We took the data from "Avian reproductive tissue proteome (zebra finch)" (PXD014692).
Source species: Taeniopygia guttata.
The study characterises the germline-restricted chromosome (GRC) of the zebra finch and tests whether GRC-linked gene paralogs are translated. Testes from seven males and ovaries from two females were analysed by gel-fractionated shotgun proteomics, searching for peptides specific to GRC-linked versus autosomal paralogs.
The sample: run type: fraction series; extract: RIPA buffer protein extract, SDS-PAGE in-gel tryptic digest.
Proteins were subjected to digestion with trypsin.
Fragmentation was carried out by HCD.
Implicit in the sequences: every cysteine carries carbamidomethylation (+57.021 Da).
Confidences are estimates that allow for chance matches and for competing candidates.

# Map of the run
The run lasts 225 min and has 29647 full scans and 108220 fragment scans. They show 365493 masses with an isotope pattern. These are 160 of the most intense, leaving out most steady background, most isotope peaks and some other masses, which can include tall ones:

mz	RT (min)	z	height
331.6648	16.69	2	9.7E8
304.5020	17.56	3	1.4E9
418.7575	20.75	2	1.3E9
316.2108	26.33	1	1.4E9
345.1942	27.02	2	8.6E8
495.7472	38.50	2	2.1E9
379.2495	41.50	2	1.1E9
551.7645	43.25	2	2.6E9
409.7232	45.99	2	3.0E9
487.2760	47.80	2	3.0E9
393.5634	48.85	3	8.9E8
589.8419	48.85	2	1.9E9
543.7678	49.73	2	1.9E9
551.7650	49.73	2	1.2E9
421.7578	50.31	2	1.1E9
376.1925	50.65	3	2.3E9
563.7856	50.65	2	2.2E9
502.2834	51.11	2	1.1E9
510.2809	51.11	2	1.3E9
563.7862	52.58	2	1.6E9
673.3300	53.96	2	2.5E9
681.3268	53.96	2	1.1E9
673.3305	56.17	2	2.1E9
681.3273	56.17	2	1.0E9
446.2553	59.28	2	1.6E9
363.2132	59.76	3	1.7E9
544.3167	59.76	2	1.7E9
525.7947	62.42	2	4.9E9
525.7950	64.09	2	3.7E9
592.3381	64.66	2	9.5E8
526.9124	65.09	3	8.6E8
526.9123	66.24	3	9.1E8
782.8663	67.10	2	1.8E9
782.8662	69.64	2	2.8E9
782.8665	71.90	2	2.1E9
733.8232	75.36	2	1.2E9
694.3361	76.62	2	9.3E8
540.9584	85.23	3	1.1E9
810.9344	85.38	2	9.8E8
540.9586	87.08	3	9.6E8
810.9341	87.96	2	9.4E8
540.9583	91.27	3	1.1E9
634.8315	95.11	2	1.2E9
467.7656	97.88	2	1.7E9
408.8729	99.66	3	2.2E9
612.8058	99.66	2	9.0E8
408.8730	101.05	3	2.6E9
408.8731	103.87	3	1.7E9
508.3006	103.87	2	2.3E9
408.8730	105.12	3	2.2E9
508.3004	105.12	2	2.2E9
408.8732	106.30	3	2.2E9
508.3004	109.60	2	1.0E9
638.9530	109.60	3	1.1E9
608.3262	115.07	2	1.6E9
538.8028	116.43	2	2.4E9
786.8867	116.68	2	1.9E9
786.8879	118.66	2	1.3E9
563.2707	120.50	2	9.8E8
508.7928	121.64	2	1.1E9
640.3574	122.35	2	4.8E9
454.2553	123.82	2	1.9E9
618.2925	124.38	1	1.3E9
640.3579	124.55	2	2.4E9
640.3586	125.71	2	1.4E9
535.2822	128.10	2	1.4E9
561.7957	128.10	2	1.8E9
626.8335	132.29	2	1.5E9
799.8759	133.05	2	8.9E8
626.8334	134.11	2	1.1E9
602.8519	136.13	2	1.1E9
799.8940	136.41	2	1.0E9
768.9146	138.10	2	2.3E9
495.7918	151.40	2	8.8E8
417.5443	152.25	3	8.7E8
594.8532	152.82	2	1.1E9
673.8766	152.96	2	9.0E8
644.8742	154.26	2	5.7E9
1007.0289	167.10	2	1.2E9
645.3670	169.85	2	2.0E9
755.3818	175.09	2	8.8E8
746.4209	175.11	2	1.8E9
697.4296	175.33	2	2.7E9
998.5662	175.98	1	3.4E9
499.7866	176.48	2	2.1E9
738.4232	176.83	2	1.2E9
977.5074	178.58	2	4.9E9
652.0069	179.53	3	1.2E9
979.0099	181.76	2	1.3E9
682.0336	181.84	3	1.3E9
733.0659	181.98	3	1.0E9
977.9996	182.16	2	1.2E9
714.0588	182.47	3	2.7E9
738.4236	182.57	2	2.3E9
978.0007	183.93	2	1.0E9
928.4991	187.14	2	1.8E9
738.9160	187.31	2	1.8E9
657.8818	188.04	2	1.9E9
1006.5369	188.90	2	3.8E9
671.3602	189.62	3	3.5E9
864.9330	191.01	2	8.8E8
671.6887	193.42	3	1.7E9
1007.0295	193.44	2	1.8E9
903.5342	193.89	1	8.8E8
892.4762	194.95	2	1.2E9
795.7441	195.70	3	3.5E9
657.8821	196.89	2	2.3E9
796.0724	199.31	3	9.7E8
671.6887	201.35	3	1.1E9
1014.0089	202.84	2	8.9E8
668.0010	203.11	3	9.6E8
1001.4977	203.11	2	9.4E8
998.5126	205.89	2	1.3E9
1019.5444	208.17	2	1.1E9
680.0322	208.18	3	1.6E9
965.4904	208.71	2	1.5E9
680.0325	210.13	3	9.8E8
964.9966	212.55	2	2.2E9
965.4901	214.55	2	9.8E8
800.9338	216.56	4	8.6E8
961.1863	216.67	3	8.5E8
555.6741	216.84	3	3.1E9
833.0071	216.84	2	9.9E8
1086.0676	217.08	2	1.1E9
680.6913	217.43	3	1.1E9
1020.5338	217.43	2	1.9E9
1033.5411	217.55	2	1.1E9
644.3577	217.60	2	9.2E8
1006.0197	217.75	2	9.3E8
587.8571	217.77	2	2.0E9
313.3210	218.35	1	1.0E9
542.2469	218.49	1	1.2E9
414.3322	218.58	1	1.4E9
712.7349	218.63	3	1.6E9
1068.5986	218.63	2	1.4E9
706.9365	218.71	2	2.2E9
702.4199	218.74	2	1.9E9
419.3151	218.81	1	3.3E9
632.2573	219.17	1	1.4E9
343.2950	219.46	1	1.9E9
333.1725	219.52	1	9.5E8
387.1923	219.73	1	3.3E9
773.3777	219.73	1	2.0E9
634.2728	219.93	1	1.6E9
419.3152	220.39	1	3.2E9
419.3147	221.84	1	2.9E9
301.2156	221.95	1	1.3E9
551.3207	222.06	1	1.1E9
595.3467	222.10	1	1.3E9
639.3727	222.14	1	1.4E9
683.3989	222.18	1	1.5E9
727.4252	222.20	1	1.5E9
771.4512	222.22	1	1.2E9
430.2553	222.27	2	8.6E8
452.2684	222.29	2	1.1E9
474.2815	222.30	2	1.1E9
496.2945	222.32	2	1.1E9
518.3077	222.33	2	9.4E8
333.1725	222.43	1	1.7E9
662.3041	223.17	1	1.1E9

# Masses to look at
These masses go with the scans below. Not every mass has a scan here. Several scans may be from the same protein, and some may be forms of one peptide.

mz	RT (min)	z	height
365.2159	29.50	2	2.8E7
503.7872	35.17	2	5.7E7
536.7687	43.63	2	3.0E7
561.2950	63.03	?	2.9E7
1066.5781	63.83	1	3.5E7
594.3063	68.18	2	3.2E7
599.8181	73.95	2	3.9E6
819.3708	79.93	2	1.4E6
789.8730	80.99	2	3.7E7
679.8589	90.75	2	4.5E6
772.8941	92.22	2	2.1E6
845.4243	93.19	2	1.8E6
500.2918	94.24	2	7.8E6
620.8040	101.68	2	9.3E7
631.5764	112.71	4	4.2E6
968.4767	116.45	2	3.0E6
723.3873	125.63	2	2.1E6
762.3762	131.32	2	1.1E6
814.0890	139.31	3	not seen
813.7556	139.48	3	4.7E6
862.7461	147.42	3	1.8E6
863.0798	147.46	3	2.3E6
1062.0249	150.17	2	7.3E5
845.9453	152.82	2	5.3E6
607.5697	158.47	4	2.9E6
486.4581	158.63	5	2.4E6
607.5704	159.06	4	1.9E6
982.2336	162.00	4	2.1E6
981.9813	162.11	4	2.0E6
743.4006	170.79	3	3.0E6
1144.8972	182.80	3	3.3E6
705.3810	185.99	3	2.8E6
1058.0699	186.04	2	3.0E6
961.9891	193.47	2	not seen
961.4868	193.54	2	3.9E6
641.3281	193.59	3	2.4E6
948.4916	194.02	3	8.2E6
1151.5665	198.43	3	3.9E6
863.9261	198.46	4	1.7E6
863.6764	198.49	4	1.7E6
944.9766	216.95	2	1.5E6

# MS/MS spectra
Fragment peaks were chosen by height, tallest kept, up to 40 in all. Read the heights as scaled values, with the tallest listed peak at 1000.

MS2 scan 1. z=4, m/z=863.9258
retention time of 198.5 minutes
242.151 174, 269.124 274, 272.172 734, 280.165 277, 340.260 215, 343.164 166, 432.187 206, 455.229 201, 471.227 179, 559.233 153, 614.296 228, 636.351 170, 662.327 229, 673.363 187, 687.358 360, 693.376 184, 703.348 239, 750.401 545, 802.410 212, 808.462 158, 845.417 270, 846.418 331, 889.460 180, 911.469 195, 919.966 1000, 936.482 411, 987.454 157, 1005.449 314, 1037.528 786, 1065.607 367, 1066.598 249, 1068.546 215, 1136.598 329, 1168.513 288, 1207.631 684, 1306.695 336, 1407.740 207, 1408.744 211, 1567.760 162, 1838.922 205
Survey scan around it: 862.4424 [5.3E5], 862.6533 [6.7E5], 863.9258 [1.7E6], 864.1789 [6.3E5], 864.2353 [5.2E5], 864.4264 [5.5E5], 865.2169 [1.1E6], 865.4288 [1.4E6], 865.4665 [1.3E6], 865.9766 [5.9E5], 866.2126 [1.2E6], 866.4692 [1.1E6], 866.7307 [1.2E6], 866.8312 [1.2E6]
Fragment annotation: y2 +PR (272.172), y5 +QHV (636.351), y6 +G (693.376), y7 +G (750.401), y8 +W (936.482), y9 +T (1037.528), y10 +V (1136.598), y11 +A (1207.631), y12 +V (1306.695), y13 +T (1407.740), y17 (1838.922), y17^2+ (919.966), y20^2+ +PTV (1068.546), b6 (559.233), b10 (1005.449), b11 +Y (1168.513), y17-NH3^2+ (911.469), b10-H2O (987.454), internal PGN (269.124), internal PGNY (432.187), y13 isotope (1408.744)
Suggested sequence: DLGDGTFGLEYFPTVPGNYTVAVTWGGQHVPR as its M+2 isotope
Probability: 0.90
Competing matches: nothing close
From: Filamin-A-like (FLNA, A0A674HNA8)

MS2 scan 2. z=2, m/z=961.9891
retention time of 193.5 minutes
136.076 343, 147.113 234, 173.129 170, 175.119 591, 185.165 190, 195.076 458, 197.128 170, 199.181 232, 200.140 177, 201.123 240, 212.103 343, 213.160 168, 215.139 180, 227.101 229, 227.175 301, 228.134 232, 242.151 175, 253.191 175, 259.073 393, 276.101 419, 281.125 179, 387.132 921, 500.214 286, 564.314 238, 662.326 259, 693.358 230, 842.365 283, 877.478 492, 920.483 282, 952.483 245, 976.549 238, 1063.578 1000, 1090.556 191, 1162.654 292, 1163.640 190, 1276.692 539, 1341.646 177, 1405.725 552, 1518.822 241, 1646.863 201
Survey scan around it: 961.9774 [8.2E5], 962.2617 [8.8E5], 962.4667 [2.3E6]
Fragment annotation: y1 +R (175.119), y4 +FLE (564.314), y5 +E (693.358), y7 +AL (877.478), y8 +V (976.549), y9 +S (1063.578), y10 +V (1162.654), y11 +N (1276.692), y12 +E (1405.725), y13 +L (1518.822), y14 +Q (1646.863), b2 +QM(+15.99) (276.101), b2-CH4SO (212.103), b2-NH3 (259.073), b3-NH3 (387.132), b4-NH3 (500.214), b7-NH3 (842.365), b12-NH3 (1341.646), p-H2O^2+ (952.483), internal QL (242.151)
Suggested sequence: QM(+15.99)QLENVSVALEFLER as its M+1 isotope
Probability: 0.99
Competing matches: nothing close
From: Filamin-A-like (FLNA, A0A674HNA8)

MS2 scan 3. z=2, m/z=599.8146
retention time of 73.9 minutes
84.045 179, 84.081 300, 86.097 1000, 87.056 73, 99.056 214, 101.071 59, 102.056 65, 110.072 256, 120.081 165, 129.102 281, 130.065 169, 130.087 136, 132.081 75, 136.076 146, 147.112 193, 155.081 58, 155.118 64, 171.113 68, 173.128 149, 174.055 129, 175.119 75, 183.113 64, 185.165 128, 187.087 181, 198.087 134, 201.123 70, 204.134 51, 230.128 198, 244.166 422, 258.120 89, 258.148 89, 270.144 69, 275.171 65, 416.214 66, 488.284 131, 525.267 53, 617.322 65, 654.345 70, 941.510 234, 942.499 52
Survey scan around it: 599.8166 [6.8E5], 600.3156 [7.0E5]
Fragment annotation: y1 +K (147.112), y2 +G (204.134), y3 +A (275.171), y6 +GGV (488.284), y7 +E (617.322), y11 (941.510), b2 +AW (258.120), y1-H2O (129.102), y1-NH3 (130.087), y3-NH3 (258.148), a2 (230.128), immonium E-H2O (84.045), immonium K-NH3 (84.081), immonium L/I (86.097), immonium E (102.056)
Suggested sequence: AWGPGLEGGVAGK
Probability: 0.99
Competing matches: nothing close
From: Filamin-A-like (FLNA, A0A674HNA8)

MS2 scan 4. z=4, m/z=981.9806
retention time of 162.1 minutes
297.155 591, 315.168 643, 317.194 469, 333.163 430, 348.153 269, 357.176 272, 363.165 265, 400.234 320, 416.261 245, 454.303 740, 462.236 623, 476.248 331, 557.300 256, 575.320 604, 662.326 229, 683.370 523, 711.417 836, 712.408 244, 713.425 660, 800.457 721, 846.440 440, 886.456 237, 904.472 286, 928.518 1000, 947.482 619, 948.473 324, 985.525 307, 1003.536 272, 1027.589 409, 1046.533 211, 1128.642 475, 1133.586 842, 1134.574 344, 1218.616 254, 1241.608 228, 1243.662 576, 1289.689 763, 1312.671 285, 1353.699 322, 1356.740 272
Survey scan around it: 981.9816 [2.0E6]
Fragment annotation: y4 (454.303), y7 +GGD (683.370), y8 +Y (846.440), y9 +T (947.482), y10 +V (1046.533), y11 +S (1133.586), y13 +GV (1289.689), b3 +DLQ (357.176), b5 +VT (557.300)
Suggested sequence: DLQVTDNHDGTHTVTYTPVQQGNLGVSVTYGGDPIPK as its M+1 isotope
Probability: 0.55
Competing matches: DLQVTDN(+0.98)HDGTHTVTYTPVQQGNLGVSVTYGGDPIPK, 0.15; DLQVTDNHDGTHTVTYTPVQQGN(+0.98)LGVSVTYGGDPIPK, 0.10
From: Filamin-A-like (FLNA, A0A674HNA8), if the peptide is right

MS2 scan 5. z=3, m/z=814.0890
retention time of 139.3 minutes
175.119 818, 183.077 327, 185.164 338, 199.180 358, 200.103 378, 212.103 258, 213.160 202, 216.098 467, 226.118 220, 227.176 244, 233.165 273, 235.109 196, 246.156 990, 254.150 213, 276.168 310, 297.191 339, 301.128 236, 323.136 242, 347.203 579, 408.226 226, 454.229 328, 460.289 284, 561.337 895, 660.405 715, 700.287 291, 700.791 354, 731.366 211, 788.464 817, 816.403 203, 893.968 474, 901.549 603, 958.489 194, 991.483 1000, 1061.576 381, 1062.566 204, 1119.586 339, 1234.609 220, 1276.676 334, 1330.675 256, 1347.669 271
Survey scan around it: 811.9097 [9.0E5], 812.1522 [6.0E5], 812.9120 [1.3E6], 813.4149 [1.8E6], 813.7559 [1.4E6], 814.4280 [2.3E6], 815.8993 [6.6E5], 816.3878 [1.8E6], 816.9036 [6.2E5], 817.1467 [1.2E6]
Fragment annotation: y1 +R (175.119), y2 +A (246.156), y9 (991.483), y10 +K (1119.586), y11 +D (1234.609), y17^2+ (893.968), y18^2+ +E (958.489), b2 +AQ (200.103), b2-NH3 (183.077), internal GPG (212.103), internal KPA (297.191)
Suggested sequence: AQGPGLEPSGVVLDKPAEFSVDAR as its M+1 isotope
Probability: 0.90
Competing matches: nothing close
From: Filamin-A-like (FLNA, A0A674HNA8)

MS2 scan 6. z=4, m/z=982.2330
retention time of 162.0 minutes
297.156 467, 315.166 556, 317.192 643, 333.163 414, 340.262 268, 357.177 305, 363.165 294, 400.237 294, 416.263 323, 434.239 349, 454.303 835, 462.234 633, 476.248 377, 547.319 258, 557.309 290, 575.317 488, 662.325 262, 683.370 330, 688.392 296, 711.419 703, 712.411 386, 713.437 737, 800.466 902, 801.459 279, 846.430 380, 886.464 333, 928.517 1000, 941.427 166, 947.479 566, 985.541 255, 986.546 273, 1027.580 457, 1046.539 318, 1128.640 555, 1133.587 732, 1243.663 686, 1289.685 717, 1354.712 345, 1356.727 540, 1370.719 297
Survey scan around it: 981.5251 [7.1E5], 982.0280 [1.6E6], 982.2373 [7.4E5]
Fragment annotation: y4 (454.303), y7 +GGD (683.370), y8 +Y (846.430), y9 +T (947.479), y10 +V (1046.539), y11 +S (1133.587), y13 +GV (1289.685), b3 +DLQ (357.177), b17-NH3^2+ (941.427)
Suggested sequence: DLQVTDNHDGTHTVTYTPVQQGNLGVSVTYGGDPIPK as its M+2 isotope
Probability: 0.50
Competing matches: nothing close
From: Filamin-A-like (FLNA, A0A674HNA8), if the peptide is right

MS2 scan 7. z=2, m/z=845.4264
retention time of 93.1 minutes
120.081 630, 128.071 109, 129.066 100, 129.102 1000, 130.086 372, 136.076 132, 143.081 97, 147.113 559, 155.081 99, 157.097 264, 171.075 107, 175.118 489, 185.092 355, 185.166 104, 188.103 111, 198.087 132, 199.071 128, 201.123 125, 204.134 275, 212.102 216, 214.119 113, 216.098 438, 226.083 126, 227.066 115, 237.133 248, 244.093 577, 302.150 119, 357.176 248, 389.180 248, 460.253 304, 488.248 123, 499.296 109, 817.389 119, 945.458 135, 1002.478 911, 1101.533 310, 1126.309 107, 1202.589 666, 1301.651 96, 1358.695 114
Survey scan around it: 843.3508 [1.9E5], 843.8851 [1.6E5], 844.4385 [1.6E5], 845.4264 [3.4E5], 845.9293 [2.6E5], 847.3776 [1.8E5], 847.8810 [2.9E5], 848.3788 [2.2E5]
Fragment annotation: y1 +R (175.118), y5 (499.296), y8 +ACS (817.389), y9 +Q (945.458), y10 +G (1002.478), y11 +V (1101.533), y12 +T (1202.589), y13 +V (1301.651), y14 +G (1358.695), b2 +SP (185.092), b4 +FG (389.180), b5 +V (488.248), a2 (157.097), a5 (460.253), internal GA (129.066), internal PG (155.081), internal VT (201.123), internal PFG (302.150), immonium F (120.081)
Suggested sequence: SPFGVTVGQACSPGAVR
Probability: 0.99
Competing matches: nothing close
From: Filamin-A-like (FLNA, A0A674HNA8)

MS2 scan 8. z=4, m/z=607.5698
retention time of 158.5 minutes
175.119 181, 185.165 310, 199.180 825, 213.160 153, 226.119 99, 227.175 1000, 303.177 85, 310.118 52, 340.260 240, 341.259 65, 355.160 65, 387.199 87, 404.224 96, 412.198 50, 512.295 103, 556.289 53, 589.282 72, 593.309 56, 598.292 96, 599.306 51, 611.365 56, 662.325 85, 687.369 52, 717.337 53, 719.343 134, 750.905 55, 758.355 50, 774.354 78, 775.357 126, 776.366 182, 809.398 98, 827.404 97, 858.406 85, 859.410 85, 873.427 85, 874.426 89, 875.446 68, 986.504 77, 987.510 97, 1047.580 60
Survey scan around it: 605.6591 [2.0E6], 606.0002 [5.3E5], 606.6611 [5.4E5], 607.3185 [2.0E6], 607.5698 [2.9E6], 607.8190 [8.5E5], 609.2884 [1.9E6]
Fragment annotation: y1 +R (175.119), y4 +HVT (512.295), y5 +V (611.365), y9 (1047.580), y13^2+ (750.905), b3 +DGH (310.118), b6 +LGI (593.309), b8 +SF (827.404), b7-H2O (662.325), b8-H2O (809.398)
Suggested sequence: DGHLGISFVPQEVGEHLVHVTR as its M+1 isotope
Probability: 0.90
Competing matches: nothing close
From: Filamin-A-like (FLNA, A0A674HNA8)

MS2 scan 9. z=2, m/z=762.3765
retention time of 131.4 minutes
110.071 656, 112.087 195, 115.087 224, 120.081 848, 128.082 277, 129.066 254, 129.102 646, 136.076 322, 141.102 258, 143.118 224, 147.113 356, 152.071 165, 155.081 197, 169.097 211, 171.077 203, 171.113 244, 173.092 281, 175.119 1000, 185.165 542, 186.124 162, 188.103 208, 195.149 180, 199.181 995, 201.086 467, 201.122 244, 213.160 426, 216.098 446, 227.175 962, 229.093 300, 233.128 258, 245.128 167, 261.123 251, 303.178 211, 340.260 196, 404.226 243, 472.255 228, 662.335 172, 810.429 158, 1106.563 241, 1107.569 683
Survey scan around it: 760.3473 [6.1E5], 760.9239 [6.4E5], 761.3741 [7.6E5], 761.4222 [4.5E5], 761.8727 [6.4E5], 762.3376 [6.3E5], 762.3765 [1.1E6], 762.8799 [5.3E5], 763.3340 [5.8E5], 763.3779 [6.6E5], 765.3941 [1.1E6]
Fragment annotation: y1 +R (175.119), y9 (1106.563), b2 +AE (201.086), a2 (173.092), immonium R-NH3 (112.087), immonium F (120.081), y9 isotope (1107.569)
Suggested sequence: AEAGSPAEFSIWTR as its M+2 isotope
Probability: 0.35
Competing matches: nothing close
From: Filamin-A-like (FLNA, A0A674HNA8), if the peptide is right

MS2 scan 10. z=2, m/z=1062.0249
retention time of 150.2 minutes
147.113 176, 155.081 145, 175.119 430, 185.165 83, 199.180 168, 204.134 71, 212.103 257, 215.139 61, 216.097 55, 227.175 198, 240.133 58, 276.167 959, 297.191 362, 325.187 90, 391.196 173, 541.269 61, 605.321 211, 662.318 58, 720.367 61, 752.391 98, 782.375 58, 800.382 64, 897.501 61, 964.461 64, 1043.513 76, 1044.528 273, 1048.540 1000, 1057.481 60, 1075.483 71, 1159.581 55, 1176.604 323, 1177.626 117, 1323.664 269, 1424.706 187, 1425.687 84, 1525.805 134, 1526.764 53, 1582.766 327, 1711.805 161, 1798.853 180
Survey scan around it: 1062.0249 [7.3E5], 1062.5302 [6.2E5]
Fragment annotation: y1 +R (175.119), y2 +T (276.167), y3 +D (391.196), y5 +TI (605.321), y6 +F (752.391), y9 +PAQ (1048.540), y10 +Q (1176.604), y11 +F (1323.664), y12 +T (1424.706), y14 +GT (1582.766), y15 +E (1711.805), y16 +S (1798.853), b2 +GP (155.081), b3 +G (212.103), b4 +L (325.187), b6 +SE (541.269), b9 +GTT (800.382), y10-NH3 (1159.581), b9-H2O (782.375), b11-H2O (1057.481), a4 (297.191), internal TI (215.139)
Suggested sequence: GPGLSEGTTFQPAQFTIDTR
Probability: 0.99
Competing matches: nothing close
From: Filamin-A-like (FLNA, A0A674HNA8)

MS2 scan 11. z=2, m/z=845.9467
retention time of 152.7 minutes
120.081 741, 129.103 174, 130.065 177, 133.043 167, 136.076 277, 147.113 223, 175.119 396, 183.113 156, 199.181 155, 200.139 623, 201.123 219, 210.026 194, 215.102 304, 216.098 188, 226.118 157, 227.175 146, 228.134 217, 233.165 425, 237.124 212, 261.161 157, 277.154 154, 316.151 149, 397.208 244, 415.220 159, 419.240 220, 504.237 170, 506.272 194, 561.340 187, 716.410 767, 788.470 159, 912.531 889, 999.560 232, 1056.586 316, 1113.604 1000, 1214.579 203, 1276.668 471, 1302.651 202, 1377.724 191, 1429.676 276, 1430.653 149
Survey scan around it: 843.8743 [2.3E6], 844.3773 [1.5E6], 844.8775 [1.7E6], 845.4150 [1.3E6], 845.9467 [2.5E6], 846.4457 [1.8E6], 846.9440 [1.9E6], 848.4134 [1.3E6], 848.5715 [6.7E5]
Fragment annotation: y1 +R (175.119), y3 +PF (419.240), y4 +S (506.272), y6 +PL (716.410), y8 +PV (912.531), y9 +S (999.560), y10 +G (1056.586), y11 +G (1113.604), y12 +Y (1276.668), y13 +T (1377.724), b2 +VD (215.102), b4 +VT (415.220), b4-H2O (397.208), internal VT-H2O (183.113), internal VT (201.123), internal DVT (316.151), immonium F (120.081), immonium Y (136.076)
Suggested sequence: VDVTYGGSPVPLSPFR
Probability: 0.99
Competing matches: nothing close
From: Filamin-A-like (FLNA, A0A674HNA8)

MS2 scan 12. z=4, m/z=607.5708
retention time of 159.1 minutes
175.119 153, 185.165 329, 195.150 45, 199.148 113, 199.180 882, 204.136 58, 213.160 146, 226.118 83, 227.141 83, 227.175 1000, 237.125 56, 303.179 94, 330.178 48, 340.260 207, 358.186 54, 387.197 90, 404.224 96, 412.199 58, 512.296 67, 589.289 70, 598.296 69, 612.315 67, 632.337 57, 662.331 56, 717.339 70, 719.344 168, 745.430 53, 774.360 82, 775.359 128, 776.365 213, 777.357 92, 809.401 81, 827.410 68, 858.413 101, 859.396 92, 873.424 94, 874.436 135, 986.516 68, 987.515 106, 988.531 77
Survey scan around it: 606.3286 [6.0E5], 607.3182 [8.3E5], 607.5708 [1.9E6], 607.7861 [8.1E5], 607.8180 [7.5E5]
Fragment annotation: y1 +R (175.119), y4 +HVT (512.296), b8 (827.410), b7-H2O (662.331), b8-H2O (809.401)
Suggested sequence: DGHLGISFVPQEVGEHLVHVTR as its M+1 isotope
Probability: 0.45
Competing matches: nothing close
From: Filamin-A-like (FLNA, A0A674HNA8), if the peptide is right

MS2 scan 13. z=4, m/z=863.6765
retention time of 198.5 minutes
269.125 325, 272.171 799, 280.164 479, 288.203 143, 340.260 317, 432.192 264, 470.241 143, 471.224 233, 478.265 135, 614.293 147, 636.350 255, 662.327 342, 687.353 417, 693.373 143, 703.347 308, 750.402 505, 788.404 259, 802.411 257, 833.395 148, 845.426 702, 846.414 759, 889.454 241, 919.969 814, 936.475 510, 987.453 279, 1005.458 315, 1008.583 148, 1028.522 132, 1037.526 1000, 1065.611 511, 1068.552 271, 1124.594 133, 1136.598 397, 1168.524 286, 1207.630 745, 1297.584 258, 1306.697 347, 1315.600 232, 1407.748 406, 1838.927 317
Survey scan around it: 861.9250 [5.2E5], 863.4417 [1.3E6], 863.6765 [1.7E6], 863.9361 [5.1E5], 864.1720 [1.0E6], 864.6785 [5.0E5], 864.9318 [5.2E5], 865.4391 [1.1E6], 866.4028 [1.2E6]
Fragment annotation: y2 +PR (272.171), y5 +QHV (636.350), y6 +G (693.373), y7 +G (750.402), y8 +W (936.475), y9 +T (1037.526), y10 +V (1136.598), y11 +A (1207.630), y12 +V (1306.697), y13 +T (1407.748), y17 (1838.927), y17^2+ (919.969), y20^2+ +PTV (1068.552), b10 (1005.458), b11 +Y (1168.524), b12 +F (1315.600), b10-H2O (987.453), b12-H2O (1297.584), internal PGN (269.125)
Suggested sequence: DLGDGTFGLEYFPTVPGNYTVAVTWGGQHVPR as its M+1 isotope
Probability: 0.90
Competing matches: nothing close
From: Filamin-A-like (FLNA, A0A674HNA8)

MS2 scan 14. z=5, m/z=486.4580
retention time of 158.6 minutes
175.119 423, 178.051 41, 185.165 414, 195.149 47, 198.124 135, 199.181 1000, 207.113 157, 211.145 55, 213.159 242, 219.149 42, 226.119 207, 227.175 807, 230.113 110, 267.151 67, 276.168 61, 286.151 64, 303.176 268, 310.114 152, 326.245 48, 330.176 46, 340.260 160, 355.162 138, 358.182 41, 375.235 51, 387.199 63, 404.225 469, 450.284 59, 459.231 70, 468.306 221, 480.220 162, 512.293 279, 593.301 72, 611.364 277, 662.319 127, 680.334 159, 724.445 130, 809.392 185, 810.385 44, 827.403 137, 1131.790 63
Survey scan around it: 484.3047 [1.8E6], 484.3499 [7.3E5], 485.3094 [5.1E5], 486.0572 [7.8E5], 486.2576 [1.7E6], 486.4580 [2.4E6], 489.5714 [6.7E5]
Fragment annotation: y1 +R (175.119), y2 +T (276.168), y3 +V (375.235), y4 +H (512.293), y5 +V (611.364), y6 +L (724.445), b3 +DGH (310.114), b5 +LG (480.220), b6 +I (593.301), b7 +S (680.334), b8 +F (827.403), b7-H2O (662.319), b8-H2O (809.392), internal PQE (355.162)
Suggested sequence: DGHLGISFVPQEVGEHLVHVTR as its M+2 isotope
Probability: 0.98
Competing matches: nothing close
From: Filamin-A-like (FLNA, A0A674HNA8)

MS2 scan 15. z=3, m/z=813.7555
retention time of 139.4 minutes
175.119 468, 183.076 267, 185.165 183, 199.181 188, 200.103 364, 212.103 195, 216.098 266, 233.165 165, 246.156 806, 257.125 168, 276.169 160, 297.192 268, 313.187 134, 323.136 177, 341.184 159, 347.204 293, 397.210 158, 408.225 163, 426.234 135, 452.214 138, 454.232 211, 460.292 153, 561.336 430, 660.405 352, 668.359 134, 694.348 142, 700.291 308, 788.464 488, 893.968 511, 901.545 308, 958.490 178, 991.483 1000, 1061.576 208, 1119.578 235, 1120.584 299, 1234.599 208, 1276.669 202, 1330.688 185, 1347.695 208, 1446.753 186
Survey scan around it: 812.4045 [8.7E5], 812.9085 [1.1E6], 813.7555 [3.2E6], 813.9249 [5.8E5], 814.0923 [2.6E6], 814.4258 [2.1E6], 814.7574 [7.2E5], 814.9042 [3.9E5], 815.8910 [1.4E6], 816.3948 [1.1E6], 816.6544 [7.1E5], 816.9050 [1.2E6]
Fragment annotation: y1 +R (175.119), y2 +A (246.156), y6 (694.348), y9 +PAE (991.483), y10 +K (1119.578), y11 +D (1234.599), y12 +L (1347.695), y13 +V (1446.753), y17^2+ (893.968), y18^2+ +E (958.490), y22^2+ (1120.584), b2 +AQ (200.103), b3 +G (257.125), b2-NH3 (183.076), internal GPG (212.103), internal KPA (297.192), internal DKP (341.184), internal PGLE (397.210), internal KPAE (426.234)
Suggested sequence: AQGPGLEPSGVVLDKPAEFSVDAR
Probability: 0.99
Competing matches: nothing close
From: Filamin-A-like (FLNA, A0A674HNA8)

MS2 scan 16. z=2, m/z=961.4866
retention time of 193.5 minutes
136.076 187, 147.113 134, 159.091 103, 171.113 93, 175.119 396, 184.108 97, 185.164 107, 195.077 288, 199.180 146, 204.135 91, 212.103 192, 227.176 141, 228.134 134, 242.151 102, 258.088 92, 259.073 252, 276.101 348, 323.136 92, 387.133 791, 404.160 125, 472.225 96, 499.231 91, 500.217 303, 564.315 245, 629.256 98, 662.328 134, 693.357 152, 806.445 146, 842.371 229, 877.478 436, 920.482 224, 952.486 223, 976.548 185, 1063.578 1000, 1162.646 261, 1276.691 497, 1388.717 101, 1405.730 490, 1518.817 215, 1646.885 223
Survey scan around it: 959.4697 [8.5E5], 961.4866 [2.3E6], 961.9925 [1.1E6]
Fragment annotation: y1 +R (175.119), y4 +FLE (564.315), y5 +E (693.357), y6 +L (806.445), y7 +A (877.478), y8 +V (976.548), y9 +S (1063.578), y10 +V (1162.646), y11 +N (1276.691), y12 +E (1405.730), y13 +L (1518.817), y14 +Q (1646.885), b2 +QM(+15.99) (276.101), b3 +Q (404.160), y12-NH3 (1388.717), b2-CH4SO (212.103), b2-H2O (258.088), b2-NH3 (259.073), b3-NH3 (387.133), b4-H2O (499.231), b4-NH3 (500.217), b5-NH3 (629.256), b7-NH3 (842.371), p-H2O^2+ (952.486), internal VA (171.113), internal QL (242.151)
Suggested sequence: QM(+15.99)QLENVSVALEFLER
Probability: 0.99
Competing matches: nothing close
From: Filamin-A-like (FLNA, A0A674HNA8)

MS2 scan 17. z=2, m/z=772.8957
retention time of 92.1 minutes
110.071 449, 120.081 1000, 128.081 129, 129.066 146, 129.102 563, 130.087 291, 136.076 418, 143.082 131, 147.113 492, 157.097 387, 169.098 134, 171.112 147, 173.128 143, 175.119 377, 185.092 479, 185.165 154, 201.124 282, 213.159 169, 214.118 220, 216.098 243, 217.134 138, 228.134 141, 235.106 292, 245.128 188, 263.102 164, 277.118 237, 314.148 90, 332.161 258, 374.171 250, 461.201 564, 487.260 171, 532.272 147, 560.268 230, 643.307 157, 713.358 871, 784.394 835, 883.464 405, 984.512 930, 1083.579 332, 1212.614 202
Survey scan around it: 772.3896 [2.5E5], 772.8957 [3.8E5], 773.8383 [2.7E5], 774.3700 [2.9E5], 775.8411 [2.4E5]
Fragment annotation: y1 +R (175.119), y5 (487.260), y7 +PE (713.358), y8 +A (784.394), y9 +V (883.464), y10 +T (984.512), y11 +V (1083.579), y12 +E (1212.614), b2 +SP (185.092), b3 +F (332.161), b4 +E (461.201), b5 +V (560.268), b3-H2O (314.148), b6-H2O (643.307), a2 (157.097), internal AP (169.098), internal VA (171.112), internal VT-CO (173.128), internal VT (201.124), internal GGT (216.098), internal PF-CO (217.134), internal PF (245.128), internal FE (277.118), internal PFE (374.171), immonium F (120.081)
Suggested sequence: SPFEVTVAPEGGTPR as its M+1 isotope
Probability: 0.99
Competing matches: nothing close
From: Filamin-A-like (FLNA, A0A674HNA8)

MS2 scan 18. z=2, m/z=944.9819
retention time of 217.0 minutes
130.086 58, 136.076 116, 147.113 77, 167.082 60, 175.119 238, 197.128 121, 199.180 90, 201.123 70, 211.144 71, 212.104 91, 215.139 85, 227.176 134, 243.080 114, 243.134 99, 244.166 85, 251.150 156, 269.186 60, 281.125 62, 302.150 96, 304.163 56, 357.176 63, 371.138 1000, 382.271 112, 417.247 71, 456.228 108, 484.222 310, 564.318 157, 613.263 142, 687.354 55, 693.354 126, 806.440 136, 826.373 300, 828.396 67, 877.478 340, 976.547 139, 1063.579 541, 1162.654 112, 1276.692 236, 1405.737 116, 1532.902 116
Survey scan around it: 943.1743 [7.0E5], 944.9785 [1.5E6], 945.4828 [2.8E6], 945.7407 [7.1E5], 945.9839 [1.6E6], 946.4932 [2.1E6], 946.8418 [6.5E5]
Against scan 16, the neutral mass is about 33.01 Da lighter. Shared peaks include scan 16's y5, y6, y7, y8, y9, y10, y11 and y12.
Fragment annotation: y1 +R (175.119), y2 +E (304.163), y3 +L (417.247), y4 +F (564.318), y5 +E (693.354), y6 +L (806.440), y7 +A (877.478), y8 +V (976.547), y9 +S (1063.579), y10 +V (1162.654), y11 +N (1276.692), y12 +E (1405.737), b2 +(-17.03)-QM (243.080), b3 +Q (371.138), b4 +L (484.222), b5 +E (613.263), b7 +NV (826.373), a4 (456.228), internal LE-CO (215.139), internal LE (243.134), internal LEN (357.176)
Suggested sequence: (-17.03)-QMQLENVSVALEFLER
Probability: 0.99
Competing matches: nothing close
From: Filamin-A-like (FLNA, A0A674HNA8)

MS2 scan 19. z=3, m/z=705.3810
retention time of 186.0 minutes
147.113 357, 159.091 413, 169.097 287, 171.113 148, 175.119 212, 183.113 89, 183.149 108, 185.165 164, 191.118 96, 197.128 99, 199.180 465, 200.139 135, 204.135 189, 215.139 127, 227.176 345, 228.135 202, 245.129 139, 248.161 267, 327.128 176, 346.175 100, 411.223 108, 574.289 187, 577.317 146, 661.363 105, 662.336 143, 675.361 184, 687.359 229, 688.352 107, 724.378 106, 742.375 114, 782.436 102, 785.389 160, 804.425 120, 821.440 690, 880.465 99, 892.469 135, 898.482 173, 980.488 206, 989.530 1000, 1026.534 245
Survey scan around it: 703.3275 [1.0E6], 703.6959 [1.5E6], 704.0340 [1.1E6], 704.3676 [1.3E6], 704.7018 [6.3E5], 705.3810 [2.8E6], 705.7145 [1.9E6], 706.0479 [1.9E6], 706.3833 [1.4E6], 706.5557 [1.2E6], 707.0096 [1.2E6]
Fragment annotation: y1 +K (147.113), y2 +T (248.161), y5 +TID (577.317), y6 +F (724.378), y7 +P (821.440), y7^2+ (411.223), y8 +A (892.469), y9 +P (989.530), b9 (785.389), b10 +L (898.482), b12 +AG (1026.534), y7-NH3 (804.425), b10-H2O (880.465), a2 (191.118), internal PA (169.097), internal GL (171.113), internal VP (197.128), internal TI (215.139), internal GGL (228.135), internal PF (245.129), internal PFT (346.175), internal PFTID (574.289)
Suggested sequence: AFGPGLQGGLAGVPAPFTIDTK
Probability: 0.90
Competing matches: nothing close
From: Filamin-A-like (FLNA, A0A674HNA8)

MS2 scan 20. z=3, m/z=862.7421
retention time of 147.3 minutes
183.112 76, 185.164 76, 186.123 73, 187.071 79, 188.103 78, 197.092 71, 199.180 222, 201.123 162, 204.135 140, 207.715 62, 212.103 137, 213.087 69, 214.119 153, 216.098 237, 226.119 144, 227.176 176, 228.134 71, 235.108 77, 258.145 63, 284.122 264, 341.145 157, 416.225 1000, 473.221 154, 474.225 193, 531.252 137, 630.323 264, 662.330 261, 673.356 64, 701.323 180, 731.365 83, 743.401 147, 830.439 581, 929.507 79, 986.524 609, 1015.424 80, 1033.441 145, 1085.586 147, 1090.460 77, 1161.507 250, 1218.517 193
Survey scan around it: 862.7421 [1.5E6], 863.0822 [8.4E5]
Fragment annotation: y4 (416.225), y5 +D (531.252), y6 +V (630.323), y7 +I (743.401), y8 +S (830.439), y9 +V (929.507), y10 +G (986.524), y11 +V (1085.586), b4 (473.221), b6 +DI (701.323), b9 +CTA (1033.441), b10 +G (1090.460), b11 +A (1161.507), b12 +G (1218.517), b9-H2O (1015.424), internal SI-H2O (183.112), internal GE (187.071), internal SI (201.123), internal GPG (212.103), internal DP (213.087), internal AGP (226.119), internal PGE (284.122), internal GPGE (341.145)
Suggested sequence: STHFDICTAGAGPGEVGVSIVDPSGR
Probability: 0.90
Competing matches: nothing close
From: Filamin-A-like (FLNA, A0A674HNA8)

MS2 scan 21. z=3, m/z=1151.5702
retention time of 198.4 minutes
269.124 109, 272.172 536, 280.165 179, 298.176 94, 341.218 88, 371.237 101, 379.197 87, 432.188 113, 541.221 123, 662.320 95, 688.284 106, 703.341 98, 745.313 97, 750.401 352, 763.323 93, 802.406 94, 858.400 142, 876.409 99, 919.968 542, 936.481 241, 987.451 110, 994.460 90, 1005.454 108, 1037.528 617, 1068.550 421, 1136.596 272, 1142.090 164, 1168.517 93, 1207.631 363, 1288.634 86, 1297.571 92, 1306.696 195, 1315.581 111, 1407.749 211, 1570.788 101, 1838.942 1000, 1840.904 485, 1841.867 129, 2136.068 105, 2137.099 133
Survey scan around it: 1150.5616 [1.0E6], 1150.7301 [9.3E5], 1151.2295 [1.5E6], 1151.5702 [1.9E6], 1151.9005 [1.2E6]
Fragment annotation: y2 +PR (272.172), y3 +V (371.237), y7 (750.401), y8 +W (936.481), y9 +T (1037.528), y10 +V (1136.596), y11 +A (1207.631), y12 +V (1306.696), y13 +T (1407.749), y17 (1838.942), y17^2+ (919.968), y20^2+ +PTV (1068.550), y21^2+ +F (1142.090), b8 (763.323), b9 +L (876.409), b10 +E (1005.454), b11 +Y (1168.517), b12 +F (1315.581), b6-H2O (541.221), b7-H2O (688.284), b8-H2O (745.313), b9-H2O (858.400), b10-H2O (987.451), b12-H2O (1297.571), internal PGN (269.124), internal PTV-H2O (280.165), internal PTV (298.176), internal PGNY (432.188)
Suggested sequence: DLGDGTFGLEYFPTVPGNYTVAVTWGGQHVPR as its M+2 isotope
Probability: 0.99
Competing matches: nothing close
From: Filamin-A-like (FLNA, A0A674HNA8)

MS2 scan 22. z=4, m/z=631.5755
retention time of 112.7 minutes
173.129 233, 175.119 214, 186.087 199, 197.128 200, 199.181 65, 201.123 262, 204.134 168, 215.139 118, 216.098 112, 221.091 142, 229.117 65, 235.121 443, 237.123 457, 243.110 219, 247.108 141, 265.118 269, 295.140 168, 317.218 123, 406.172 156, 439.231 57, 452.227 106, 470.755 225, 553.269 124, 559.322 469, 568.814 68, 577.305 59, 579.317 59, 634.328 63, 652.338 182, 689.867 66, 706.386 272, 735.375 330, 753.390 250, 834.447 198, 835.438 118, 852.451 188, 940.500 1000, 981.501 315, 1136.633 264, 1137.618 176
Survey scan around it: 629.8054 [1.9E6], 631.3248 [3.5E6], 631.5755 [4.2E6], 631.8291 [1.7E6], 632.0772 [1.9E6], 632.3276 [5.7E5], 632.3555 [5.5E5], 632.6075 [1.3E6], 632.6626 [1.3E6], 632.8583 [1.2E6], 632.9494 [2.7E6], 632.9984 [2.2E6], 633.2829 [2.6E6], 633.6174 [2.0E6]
Fragment annotation: y1 +R (175.119), y5 (559.322), y6 +F (706.386), y8 +PH (940.500), y8^2+ (470.755), y10 +PV (1136.633), y10^2+ (568.814), y13^2+ +GGQ (689.867), b3 +SAG (216.098), b5 +VH (452.227), b6 +T (553.269), b7 +V (652.338), b8 +T (753.390), b9 +V (852.451), b10 +E (981.501), b7-H2O (634.328), b8-H2O (735.375), b9-H2O (834.447), internal TV-CO (173.129), internal GQ (186.087), internal PV (197.128), internal TV (201.123), internal YG (221.091), internal VE (229.117), internal PH (235.121), internal GGQ (243.110), internal YGGQ (406.172), internal HTVT (439.231)
Suggested sequence: SAGVHTVTVEYGGQPVPHFPSTVR as its M+1 isotope
Probability: 0.99
Competing matches: nothing close
From: Filamin-A-like (FLNA, A0A674HNA8)

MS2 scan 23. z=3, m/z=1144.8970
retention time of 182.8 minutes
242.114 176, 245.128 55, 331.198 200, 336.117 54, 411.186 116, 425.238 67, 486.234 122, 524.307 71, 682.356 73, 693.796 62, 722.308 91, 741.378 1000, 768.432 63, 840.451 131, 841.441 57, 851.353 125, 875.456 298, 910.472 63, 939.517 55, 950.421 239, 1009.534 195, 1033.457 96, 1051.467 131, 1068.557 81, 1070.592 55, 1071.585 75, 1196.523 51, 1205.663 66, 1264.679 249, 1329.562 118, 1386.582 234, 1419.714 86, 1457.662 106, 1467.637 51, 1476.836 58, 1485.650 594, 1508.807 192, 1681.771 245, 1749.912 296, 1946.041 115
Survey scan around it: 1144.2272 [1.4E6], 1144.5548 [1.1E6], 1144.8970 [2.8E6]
Fragment annotation: y3 +PSK (331.198), y7 (741.378), y8 +V (840.451), y9 +V (939.517), y10 +E (1068.557), y12 +PV (1264.679), y14 +PF (1508.807), y17 +PGS (1749.912), y17^2+ (875.456), y19 +PV (1946.041), b7 (722.308), b8 +E (851.353), b9 +V (950.421), b10 +T (1051.467), b12 +YD (1329.562), b13 +G (1386.582), b13^2+ (693.796), b14 +V (1485.650), b16 +PV (1681.771), b10-H2O (1033.457), b11-H2O (1196.523), b14-H2O (1467.637), a14 (1457.662), internal PGS (242.114), internal PF (245.128), internal YDG (336.117), internal PPTD (411.186), internal PVEV (425.238), internal PGSPF (486.234), internal PVEVV (524.307)
Suggested sequence: DEGPHSVEVTYDGVPVPGSPFPVEVVPPTDPSK as its M+2 isotope
Probability: 0.90
Competing matches: nothing close
From: Filamin-A-like (FLNA, A0A674HNA8)

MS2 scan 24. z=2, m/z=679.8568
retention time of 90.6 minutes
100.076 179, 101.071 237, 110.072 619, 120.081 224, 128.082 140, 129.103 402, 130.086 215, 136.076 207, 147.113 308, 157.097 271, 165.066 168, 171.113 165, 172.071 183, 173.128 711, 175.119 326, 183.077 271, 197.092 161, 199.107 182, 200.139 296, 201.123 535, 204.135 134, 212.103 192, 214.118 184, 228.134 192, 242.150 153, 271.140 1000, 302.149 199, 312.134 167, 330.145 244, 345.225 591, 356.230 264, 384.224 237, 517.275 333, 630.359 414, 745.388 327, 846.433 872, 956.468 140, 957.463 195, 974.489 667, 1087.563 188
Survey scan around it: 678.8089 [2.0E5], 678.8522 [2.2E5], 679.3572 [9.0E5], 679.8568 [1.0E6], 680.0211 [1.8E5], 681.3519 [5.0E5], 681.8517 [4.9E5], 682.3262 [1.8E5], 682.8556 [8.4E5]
Fragment annotation: y1 +R (175.119), y3 +GL (345.225), y5 +GD (517.275), y6 +L (630.359), y7 +D (745.388), y8 +T (846.433), y9 +Q (974.489), b2 +VG (157.097), b3 +N (271.140), b4 +L (384.224), y9-NH3 (957.463), a2 (129.103), a4 (356.230), internal LG (171.113), internal GN (172.071), internal NL-CO (200.139), internal NL (228.134), internal LQ (242.150), immonium Q (101.071)
Suggested sequence: VGNLQTDLGDGLR as its M+1 isotope
Probability: 0.99
Competing matches: nothing close
From: Filamin-A-like (FLNA, A0A674HNA8)

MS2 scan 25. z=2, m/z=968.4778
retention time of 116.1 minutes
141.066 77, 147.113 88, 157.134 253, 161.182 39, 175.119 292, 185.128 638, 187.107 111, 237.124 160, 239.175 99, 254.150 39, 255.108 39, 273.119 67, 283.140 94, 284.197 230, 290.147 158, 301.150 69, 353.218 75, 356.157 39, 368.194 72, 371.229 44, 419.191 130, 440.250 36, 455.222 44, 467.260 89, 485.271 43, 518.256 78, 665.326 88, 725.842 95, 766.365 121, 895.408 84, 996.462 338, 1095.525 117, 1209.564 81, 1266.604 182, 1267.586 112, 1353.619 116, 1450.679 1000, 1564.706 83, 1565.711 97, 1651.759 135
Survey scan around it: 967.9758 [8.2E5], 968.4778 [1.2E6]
Fragment annotation: y1 +R (175.119), y2 +D (290.147), y3 +E (419.191), y4 +V (518.256), y5 +F (665.326), y6 +T (766.365), y7 +E (895.408), y8 +T (996.462), y9 +V (1095.525), y10 +N (1209.564), y11 +G (1266.604), y12 +S (1353.619), y13 +P (1450.679), y13^2+ (725.842), y14 +N (1564.706), y15 +S (1651.759), b2 +AL (185.128), b3 +V (284.197), b4 +S (371.229), b5 +N (485.271), y2-NH3 (273.119), b4-H2O (353.218), b5-H2O (467.260), a2 (157.134), internal VS (187.107), internal VSN-H2O (283.140), internal VSN (301.150), internal NPSG (356.157), internal PSGNV (455.222), y14 isotope (1565.711)
Suggested sequence: ALVSNPSGNVTETFVEDR as its M+1 isotope
Probability: 0.99
Competing matches: nothing close
From: Filamin-A-like (FLNA, A0A674HNA8)

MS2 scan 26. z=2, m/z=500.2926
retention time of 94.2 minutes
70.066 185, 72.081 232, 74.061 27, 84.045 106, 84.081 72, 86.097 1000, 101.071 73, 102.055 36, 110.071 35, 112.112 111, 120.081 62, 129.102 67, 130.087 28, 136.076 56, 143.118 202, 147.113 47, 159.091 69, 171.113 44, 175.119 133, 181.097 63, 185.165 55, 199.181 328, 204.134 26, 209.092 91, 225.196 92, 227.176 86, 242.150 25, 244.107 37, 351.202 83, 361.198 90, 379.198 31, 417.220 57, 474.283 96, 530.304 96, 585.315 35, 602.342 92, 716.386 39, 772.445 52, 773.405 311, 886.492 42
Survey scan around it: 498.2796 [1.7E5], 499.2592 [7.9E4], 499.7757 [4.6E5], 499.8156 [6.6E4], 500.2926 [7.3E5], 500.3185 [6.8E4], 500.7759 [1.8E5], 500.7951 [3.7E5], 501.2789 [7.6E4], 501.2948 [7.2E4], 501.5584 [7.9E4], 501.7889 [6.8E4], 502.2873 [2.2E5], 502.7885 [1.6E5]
Fragment annotation: y1 +R (175.119), y3 +QN (417.220), y4 +I (530.304), y5 +W (716.386), y6 +G (773.405), y7 +L (886.492), b2 +LL (227.176), a2 (199.181), internal LG-CO (143.118), internal LG (171.113), internal IQ (242.150), internal GW (244.107), immonium Q-NH3 (84.045), immonium L/I (86.097), immonium Q (101.071), immonium W (159.091)
Suggested sequence: LLGWIQNR
Probability: 0.99
Competing matches: nothing close
From: Filamin-A-like (FLNA, A0A674HNA8)

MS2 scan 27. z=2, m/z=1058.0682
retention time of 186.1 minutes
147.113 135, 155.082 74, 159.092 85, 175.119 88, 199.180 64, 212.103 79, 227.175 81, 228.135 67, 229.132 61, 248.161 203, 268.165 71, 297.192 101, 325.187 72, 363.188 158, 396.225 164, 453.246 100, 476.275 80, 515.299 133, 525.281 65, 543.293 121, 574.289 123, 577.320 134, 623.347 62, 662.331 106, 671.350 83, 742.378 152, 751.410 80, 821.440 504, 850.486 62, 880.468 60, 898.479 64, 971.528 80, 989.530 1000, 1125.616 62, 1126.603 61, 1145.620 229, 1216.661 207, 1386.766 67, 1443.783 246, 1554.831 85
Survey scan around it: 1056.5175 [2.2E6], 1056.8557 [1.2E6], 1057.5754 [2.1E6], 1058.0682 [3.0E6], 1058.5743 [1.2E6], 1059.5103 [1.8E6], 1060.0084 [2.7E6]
Fragment annotation: y1 +K (147.113), y2 +T (248.161), y3 +D (363.188), y4 +I (476.275), y5 +T (577.320), y7 +PF (821.440), y9 +PA (989.530), y11 +GV (1145.620), y12 +A (1216.661), y14 +GL (1386.766), y15 +G (1443.783), b6 (543.293), b7 +Q (671.350), b10 +GGL (898.479), b13 +AGV (1125.616), y9-H2O (971.528), y16-NH3 (1554.831), b6-H2O (525.281), b10-H2O (880.468), a6 (515.299), internal GP (155.082), internal GPG (212.103), internal GGL (228.135), internal PGL (268.165), internal GPGL (325.187), internal PGLQ (396.225), internal PGLQG (453.246), internal PFTID (574.289)
Suggested sequence: AFGPGLQGGLAGVPAPFTIDTK as its M+1 isotope
Probability: 0.99
Competing matches: nothing close
From: Filamin-A-like (FLNA, A0A674HNA8)

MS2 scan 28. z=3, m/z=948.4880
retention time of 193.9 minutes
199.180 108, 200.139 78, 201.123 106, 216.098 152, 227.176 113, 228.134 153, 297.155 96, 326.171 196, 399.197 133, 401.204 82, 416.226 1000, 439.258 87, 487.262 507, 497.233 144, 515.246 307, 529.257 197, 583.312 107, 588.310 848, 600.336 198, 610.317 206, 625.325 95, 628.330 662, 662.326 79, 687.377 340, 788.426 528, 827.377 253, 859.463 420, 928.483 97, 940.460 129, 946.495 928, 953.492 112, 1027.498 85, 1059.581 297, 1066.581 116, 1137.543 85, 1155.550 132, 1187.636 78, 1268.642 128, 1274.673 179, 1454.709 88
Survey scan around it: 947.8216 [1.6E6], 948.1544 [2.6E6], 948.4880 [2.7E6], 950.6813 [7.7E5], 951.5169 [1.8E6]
Fragment annotation: y4 (416.226), y5 +A (487.262), y6 +T (588.310), y7 +V (687.377), y8 +T (788.426), y9 +A (859.463), y10 +S (946.495), y11 +L (1059.581), y12 +Q (1187.636), y13 +S (1274.673), b3 +VGA (228.134), b6 +SAE (515.246), b7 +I (628.330), b10 +PLD (953.492), b11 +I (1066.581), b15 (1454.709), y4-NH3 (399.197), y10-H2O (928.483), b4-H2O (297.155), b6-H2O (497.233), b7-H2O (610.317), a3 (200.139), a7 (600.336), internal LS (201.123), internal SQ (216.098), internal PLD (326.171), internal SAEI (401.204), internal IPLD (439.258)
Suggested sequence: VGASAEIPLDIGESDLSQLSATVTAPSGR as its M+2 isotope
Probability: 0.99
Competing matches: nothing close
From: Filamin-A-like (FLNA, A0A674HNA8)

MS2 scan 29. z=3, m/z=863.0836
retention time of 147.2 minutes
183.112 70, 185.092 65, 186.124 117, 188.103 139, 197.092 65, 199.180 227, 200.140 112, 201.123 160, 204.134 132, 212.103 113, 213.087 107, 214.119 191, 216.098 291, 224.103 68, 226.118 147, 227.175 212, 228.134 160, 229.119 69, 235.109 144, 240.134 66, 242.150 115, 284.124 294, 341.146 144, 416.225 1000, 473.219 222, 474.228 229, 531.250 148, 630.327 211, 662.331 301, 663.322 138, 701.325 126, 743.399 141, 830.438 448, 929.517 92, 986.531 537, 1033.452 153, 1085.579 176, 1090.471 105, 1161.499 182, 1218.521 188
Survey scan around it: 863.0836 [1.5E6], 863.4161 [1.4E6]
Fragment annotation: y4 (416.225), y5 +D (531.250), y6 +V (630.327), y7 +I (743.399), y8 +S (830.438), y9 +V (929.517), y10 +G (986.531), y11 +V (1085.579), b4 (473.219), b6 +DI (701.325), b9 +CTA (1033.452), b10 +G (1090.471), b11 +A (1161.499), b12 +G (1218.521), internal SI-H2O (183.112), internal PS (185.092), internal SI (201.123), internal GPG (212.103), internal DP (213.087), internal AGP (226.118), internal DI (229.119), internal PGE (284.124), internal GPGE (341.146)
Suggested sequence: STHFDICTAGAGPGEVGVSIVDPSGR as its M+1 isotope
Probability: 0.99
Competing matches: nothing close
From: Filamin-A-like (FLNA, A0A674HNA8)

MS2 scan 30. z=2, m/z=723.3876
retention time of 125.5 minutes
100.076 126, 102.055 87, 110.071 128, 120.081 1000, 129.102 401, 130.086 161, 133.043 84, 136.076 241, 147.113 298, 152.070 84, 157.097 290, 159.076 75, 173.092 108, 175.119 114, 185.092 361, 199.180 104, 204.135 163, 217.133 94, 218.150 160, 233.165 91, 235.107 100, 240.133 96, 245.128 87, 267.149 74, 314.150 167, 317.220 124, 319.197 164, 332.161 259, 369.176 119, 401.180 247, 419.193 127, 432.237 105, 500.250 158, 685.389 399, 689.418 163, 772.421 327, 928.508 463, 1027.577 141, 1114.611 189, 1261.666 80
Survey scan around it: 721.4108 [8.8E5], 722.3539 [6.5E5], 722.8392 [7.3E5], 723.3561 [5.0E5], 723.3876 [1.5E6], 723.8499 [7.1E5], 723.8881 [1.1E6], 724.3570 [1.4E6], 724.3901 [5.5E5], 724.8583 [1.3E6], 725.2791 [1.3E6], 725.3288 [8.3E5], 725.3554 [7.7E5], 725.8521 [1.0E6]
Fragment annotation: y1 +K (147.113), y2 +G (204.135), y3 +L (317.220), y7 (685.389), y8 +S (772.421), y10 +GV (928.508), y11 +V (1027.577), y12 +S (1114.611), b2 +SP (185.092), b3 +F (332.161), b4 +S (419.193), y1-H2O (129.102), y1-NH3 (130.086), b3-H2O (314.150), b4-H2O (401.180), b5-H2O (500.250), a2 (157.097), internal PF-CO (217.133), internal FS (235.107), internal PF (245.128), internal PGVD (369.176), immonium F (120.081)
Suggested sequence: SPFSVGVSPGVDLGK
Probability: 0.99
Competing matches: nothing close
From: Filamin-A-like (FLNA, A0A674HNA8)

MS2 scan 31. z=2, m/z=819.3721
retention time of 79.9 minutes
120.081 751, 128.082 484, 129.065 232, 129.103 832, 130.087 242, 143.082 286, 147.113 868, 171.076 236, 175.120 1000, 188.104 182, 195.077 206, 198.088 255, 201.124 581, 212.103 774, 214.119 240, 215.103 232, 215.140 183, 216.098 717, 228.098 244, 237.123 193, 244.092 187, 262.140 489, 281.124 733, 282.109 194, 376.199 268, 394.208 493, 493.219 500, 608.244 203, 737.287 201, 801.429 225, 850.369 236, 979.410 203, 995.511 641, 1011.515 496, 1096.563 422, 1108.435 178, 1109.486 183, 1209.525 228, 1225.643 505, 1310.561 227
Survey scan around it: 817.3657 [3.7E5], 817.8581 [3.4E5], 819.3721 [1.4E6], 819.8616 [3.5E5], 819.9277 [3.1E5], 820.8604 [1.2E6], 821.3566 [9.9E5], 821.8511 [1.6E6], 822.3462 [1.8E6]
Fragment annotation: y1 +R (175.120), y4 +GTC (493.219), y5 +D (608.244), y6 +E (737.287), y7 +L (850.369), y8 +E (979.410), y10 +TE (1209.525), y11 +T (1310.561), b2 +VD (215.103)
Suggested sequence: VDITTEELEDGTCR
Probability: 0.99
Competing matches: nothing close
From: Filamin-A-like (FLNA, A0A674HNA8)

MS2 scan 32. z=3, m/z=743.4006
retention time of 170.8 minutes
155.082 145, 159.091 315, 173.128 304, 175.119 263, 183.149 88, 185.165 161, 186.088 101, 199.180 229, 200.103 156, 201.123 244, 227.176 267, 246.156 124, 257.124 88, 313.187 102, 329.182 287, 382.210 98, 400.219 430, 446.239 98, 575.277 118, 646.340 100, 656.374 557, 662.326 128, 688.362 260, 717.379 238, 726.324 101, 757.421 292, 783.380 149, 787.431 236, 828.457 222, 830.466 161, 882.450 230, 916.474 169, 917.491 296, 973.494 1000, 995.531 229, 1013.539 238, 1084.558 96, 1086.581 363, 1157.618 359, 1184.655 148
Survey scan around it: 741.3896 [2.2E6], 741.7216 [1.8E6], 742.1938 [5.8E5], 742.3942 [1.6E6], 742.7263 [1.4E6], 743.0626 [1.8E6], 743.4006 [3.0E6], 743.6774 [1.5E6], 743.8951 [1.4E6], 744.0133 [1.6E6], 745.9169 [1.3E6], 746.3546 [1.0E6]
Fragment annotation: y1 +R (175.119), y6 (656.374), y7 +T (757.421), y8 +A (828.457), y10 +GQ (1013.539), b8 (783.380), b9 +V (882.450), b10 +L (995.531), internal AGQ (257.124)
Suggested sequence: GGGLHTIM(+15.99)VLFAGQATPSSPIR as its M+2 isotope
Probability: 0.85
Competing matches: nothing close
From: Filamin-A-like (FLNA, A0A674HNA8)

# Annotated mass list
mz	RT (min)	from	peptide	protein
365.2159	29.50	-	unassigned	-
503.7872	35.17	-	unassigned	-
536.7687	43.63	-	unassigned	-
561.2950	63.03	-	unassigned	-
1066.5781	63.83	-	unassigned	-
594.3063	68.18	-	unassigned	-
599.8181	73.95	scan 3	AWGPGLEGGVAGK	FLNA
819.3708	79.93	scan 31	VDITTEELEDGTCR	FLNA
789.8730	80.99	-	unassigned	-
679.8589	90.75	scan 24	VGNLQTDLGDGLR as its M+1 isotope	FLNA
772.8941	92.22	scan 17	SPFEVTVAPEGGTPR as its M+1 isotope	FLNA
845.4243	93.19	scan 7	SPFGVTVGQACSPGAVR	FLNA
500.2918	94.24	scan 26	LLGWIQNR	FLNA
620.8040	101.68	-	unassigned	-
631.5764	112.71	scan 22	SAGVHTVTVEYGGQPVPHFPSTVR as its M+1 isotope	FLNA
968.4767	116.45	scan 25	ALVSNPSGNVTETFVEDR as its M+1 isotope	FLNA
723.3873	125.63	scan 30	SPFSVGVSPGVDLGK	FLNA
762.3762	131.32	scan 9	AEAGSPAEFSIWTR as its M+2 isotope (only a guess)	FLNA, if the peptide is right
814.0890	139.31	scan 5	AQGPGLEPSGVVLDKPAEFSVDAR as its M+1 isotope	FLNA
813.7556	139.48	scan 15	AQGPGLEPSGVVLDKPAEFSVDAR	FLNA
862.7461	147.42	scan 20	STHFDICTAGAGPGEVGVSIVDPSGR	FLNA
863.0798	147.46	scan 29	STHFDICTAGAGPGEVGVSIVDPSGR as its M+1 isotope	FLNA
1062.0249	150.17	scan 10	GPGLSEGTTFQPAQFTIDTR	FLNA
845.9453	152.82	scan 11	VDVTYGGSPVPLSPFR	FLNA
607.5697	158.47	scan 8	DGHLGISFVPQEVGEHLVHVTR as its M+1 isotope	FLNA
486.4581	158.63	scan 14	DGHLGISFVPQEVGEHLVHVTR as its M+2 isotope	FLNA
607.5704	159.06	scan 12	DGHLGISFVPQEVGEHLVHVTR as its M+1 isotope (only a guess)	FLNA, if the peptide is right
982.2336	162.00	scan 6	DLQVTDNHDGTHTVTYTPVQQGNLGVSVTYGGDPIPK as its M+2 isotope (only a guess)	FLNA, if the peptide is right
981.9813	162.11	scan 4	DLQVTDNHDGTHTVTYTPVQQGNLGVSVTYGGDPIPK as its M+1 isotope (uncertain)	FLNA, if the peptide is right
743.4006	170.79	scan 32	GGGLHTIM(+15.99)VLFAGQATPSSPIR as its M+2 isotope	FLNA
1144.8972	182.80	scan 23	DEGPHSVEVTYDGVPVPGSPFPVEVVPPTDPSK as its M+2 isotope	FLNA
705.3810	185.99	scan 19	AFGPGLQGGLAGVPAPFTIDTK	FLNA
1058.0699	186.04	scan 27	AFGPGLQGGLAGVPAPFTIDTK as its M+1 isotope	FLNA
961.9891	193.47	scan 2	QM(+15.99)QLENVSVALEFLER as its M+1 isotope	FLNA
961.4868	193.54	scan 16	QM(+15.99)QLENVSVALEFLER	FLNA
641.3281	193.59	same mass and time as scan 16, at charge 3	QM(+15.99)QLENVSVALEFLER	FLNA
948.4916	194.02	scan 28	VGASAEIPLDIGESDLSQLSATVTAPSGR as its M+2 isotope	FLNA
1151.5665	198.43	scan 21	DLGDGTFGLEYFPTVPGNYTVAVTWGGQHVPR as its M+2 isotope	FLNA
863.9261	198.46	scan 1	DLGDGTFGLEYFPTVPGNYTVAVTWGGQHVPR as its M+2 isotope	FLNA
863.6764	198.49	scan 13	DLGDGTFGLEYFPTVPGNYTVAVTWGGQHVPR as its M+1 isotope	FLNA
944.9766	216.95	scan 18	(-17.03)-QMQLENVSVALEFLER	FLNA

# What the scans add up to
- Scans 1, 2, 3, 5, 7, 8, 10, 11, 13, 14, 15, 16, 17, 18, 19, 20, 21, 22, 23, 24, 25, 26, 27, 28, 29, 30, 31 and 32: 20 peptides of Filamin-A-like (FLNA, A0A674HNA8). These scans cover residues 52-64, 89-104, 160-167, 389-414, 456-472, 520-566, 569-581, 665-688, 830-851, 947-961, 1025-1057, 1060-1081, 1213-1236, 1286-1303, 1322-1337, 1948-1976, 1987-2008, 2037-2056 and 2073-2086 of its 2675 residues. Scans 4, 6, 9 and 12 may belong here too.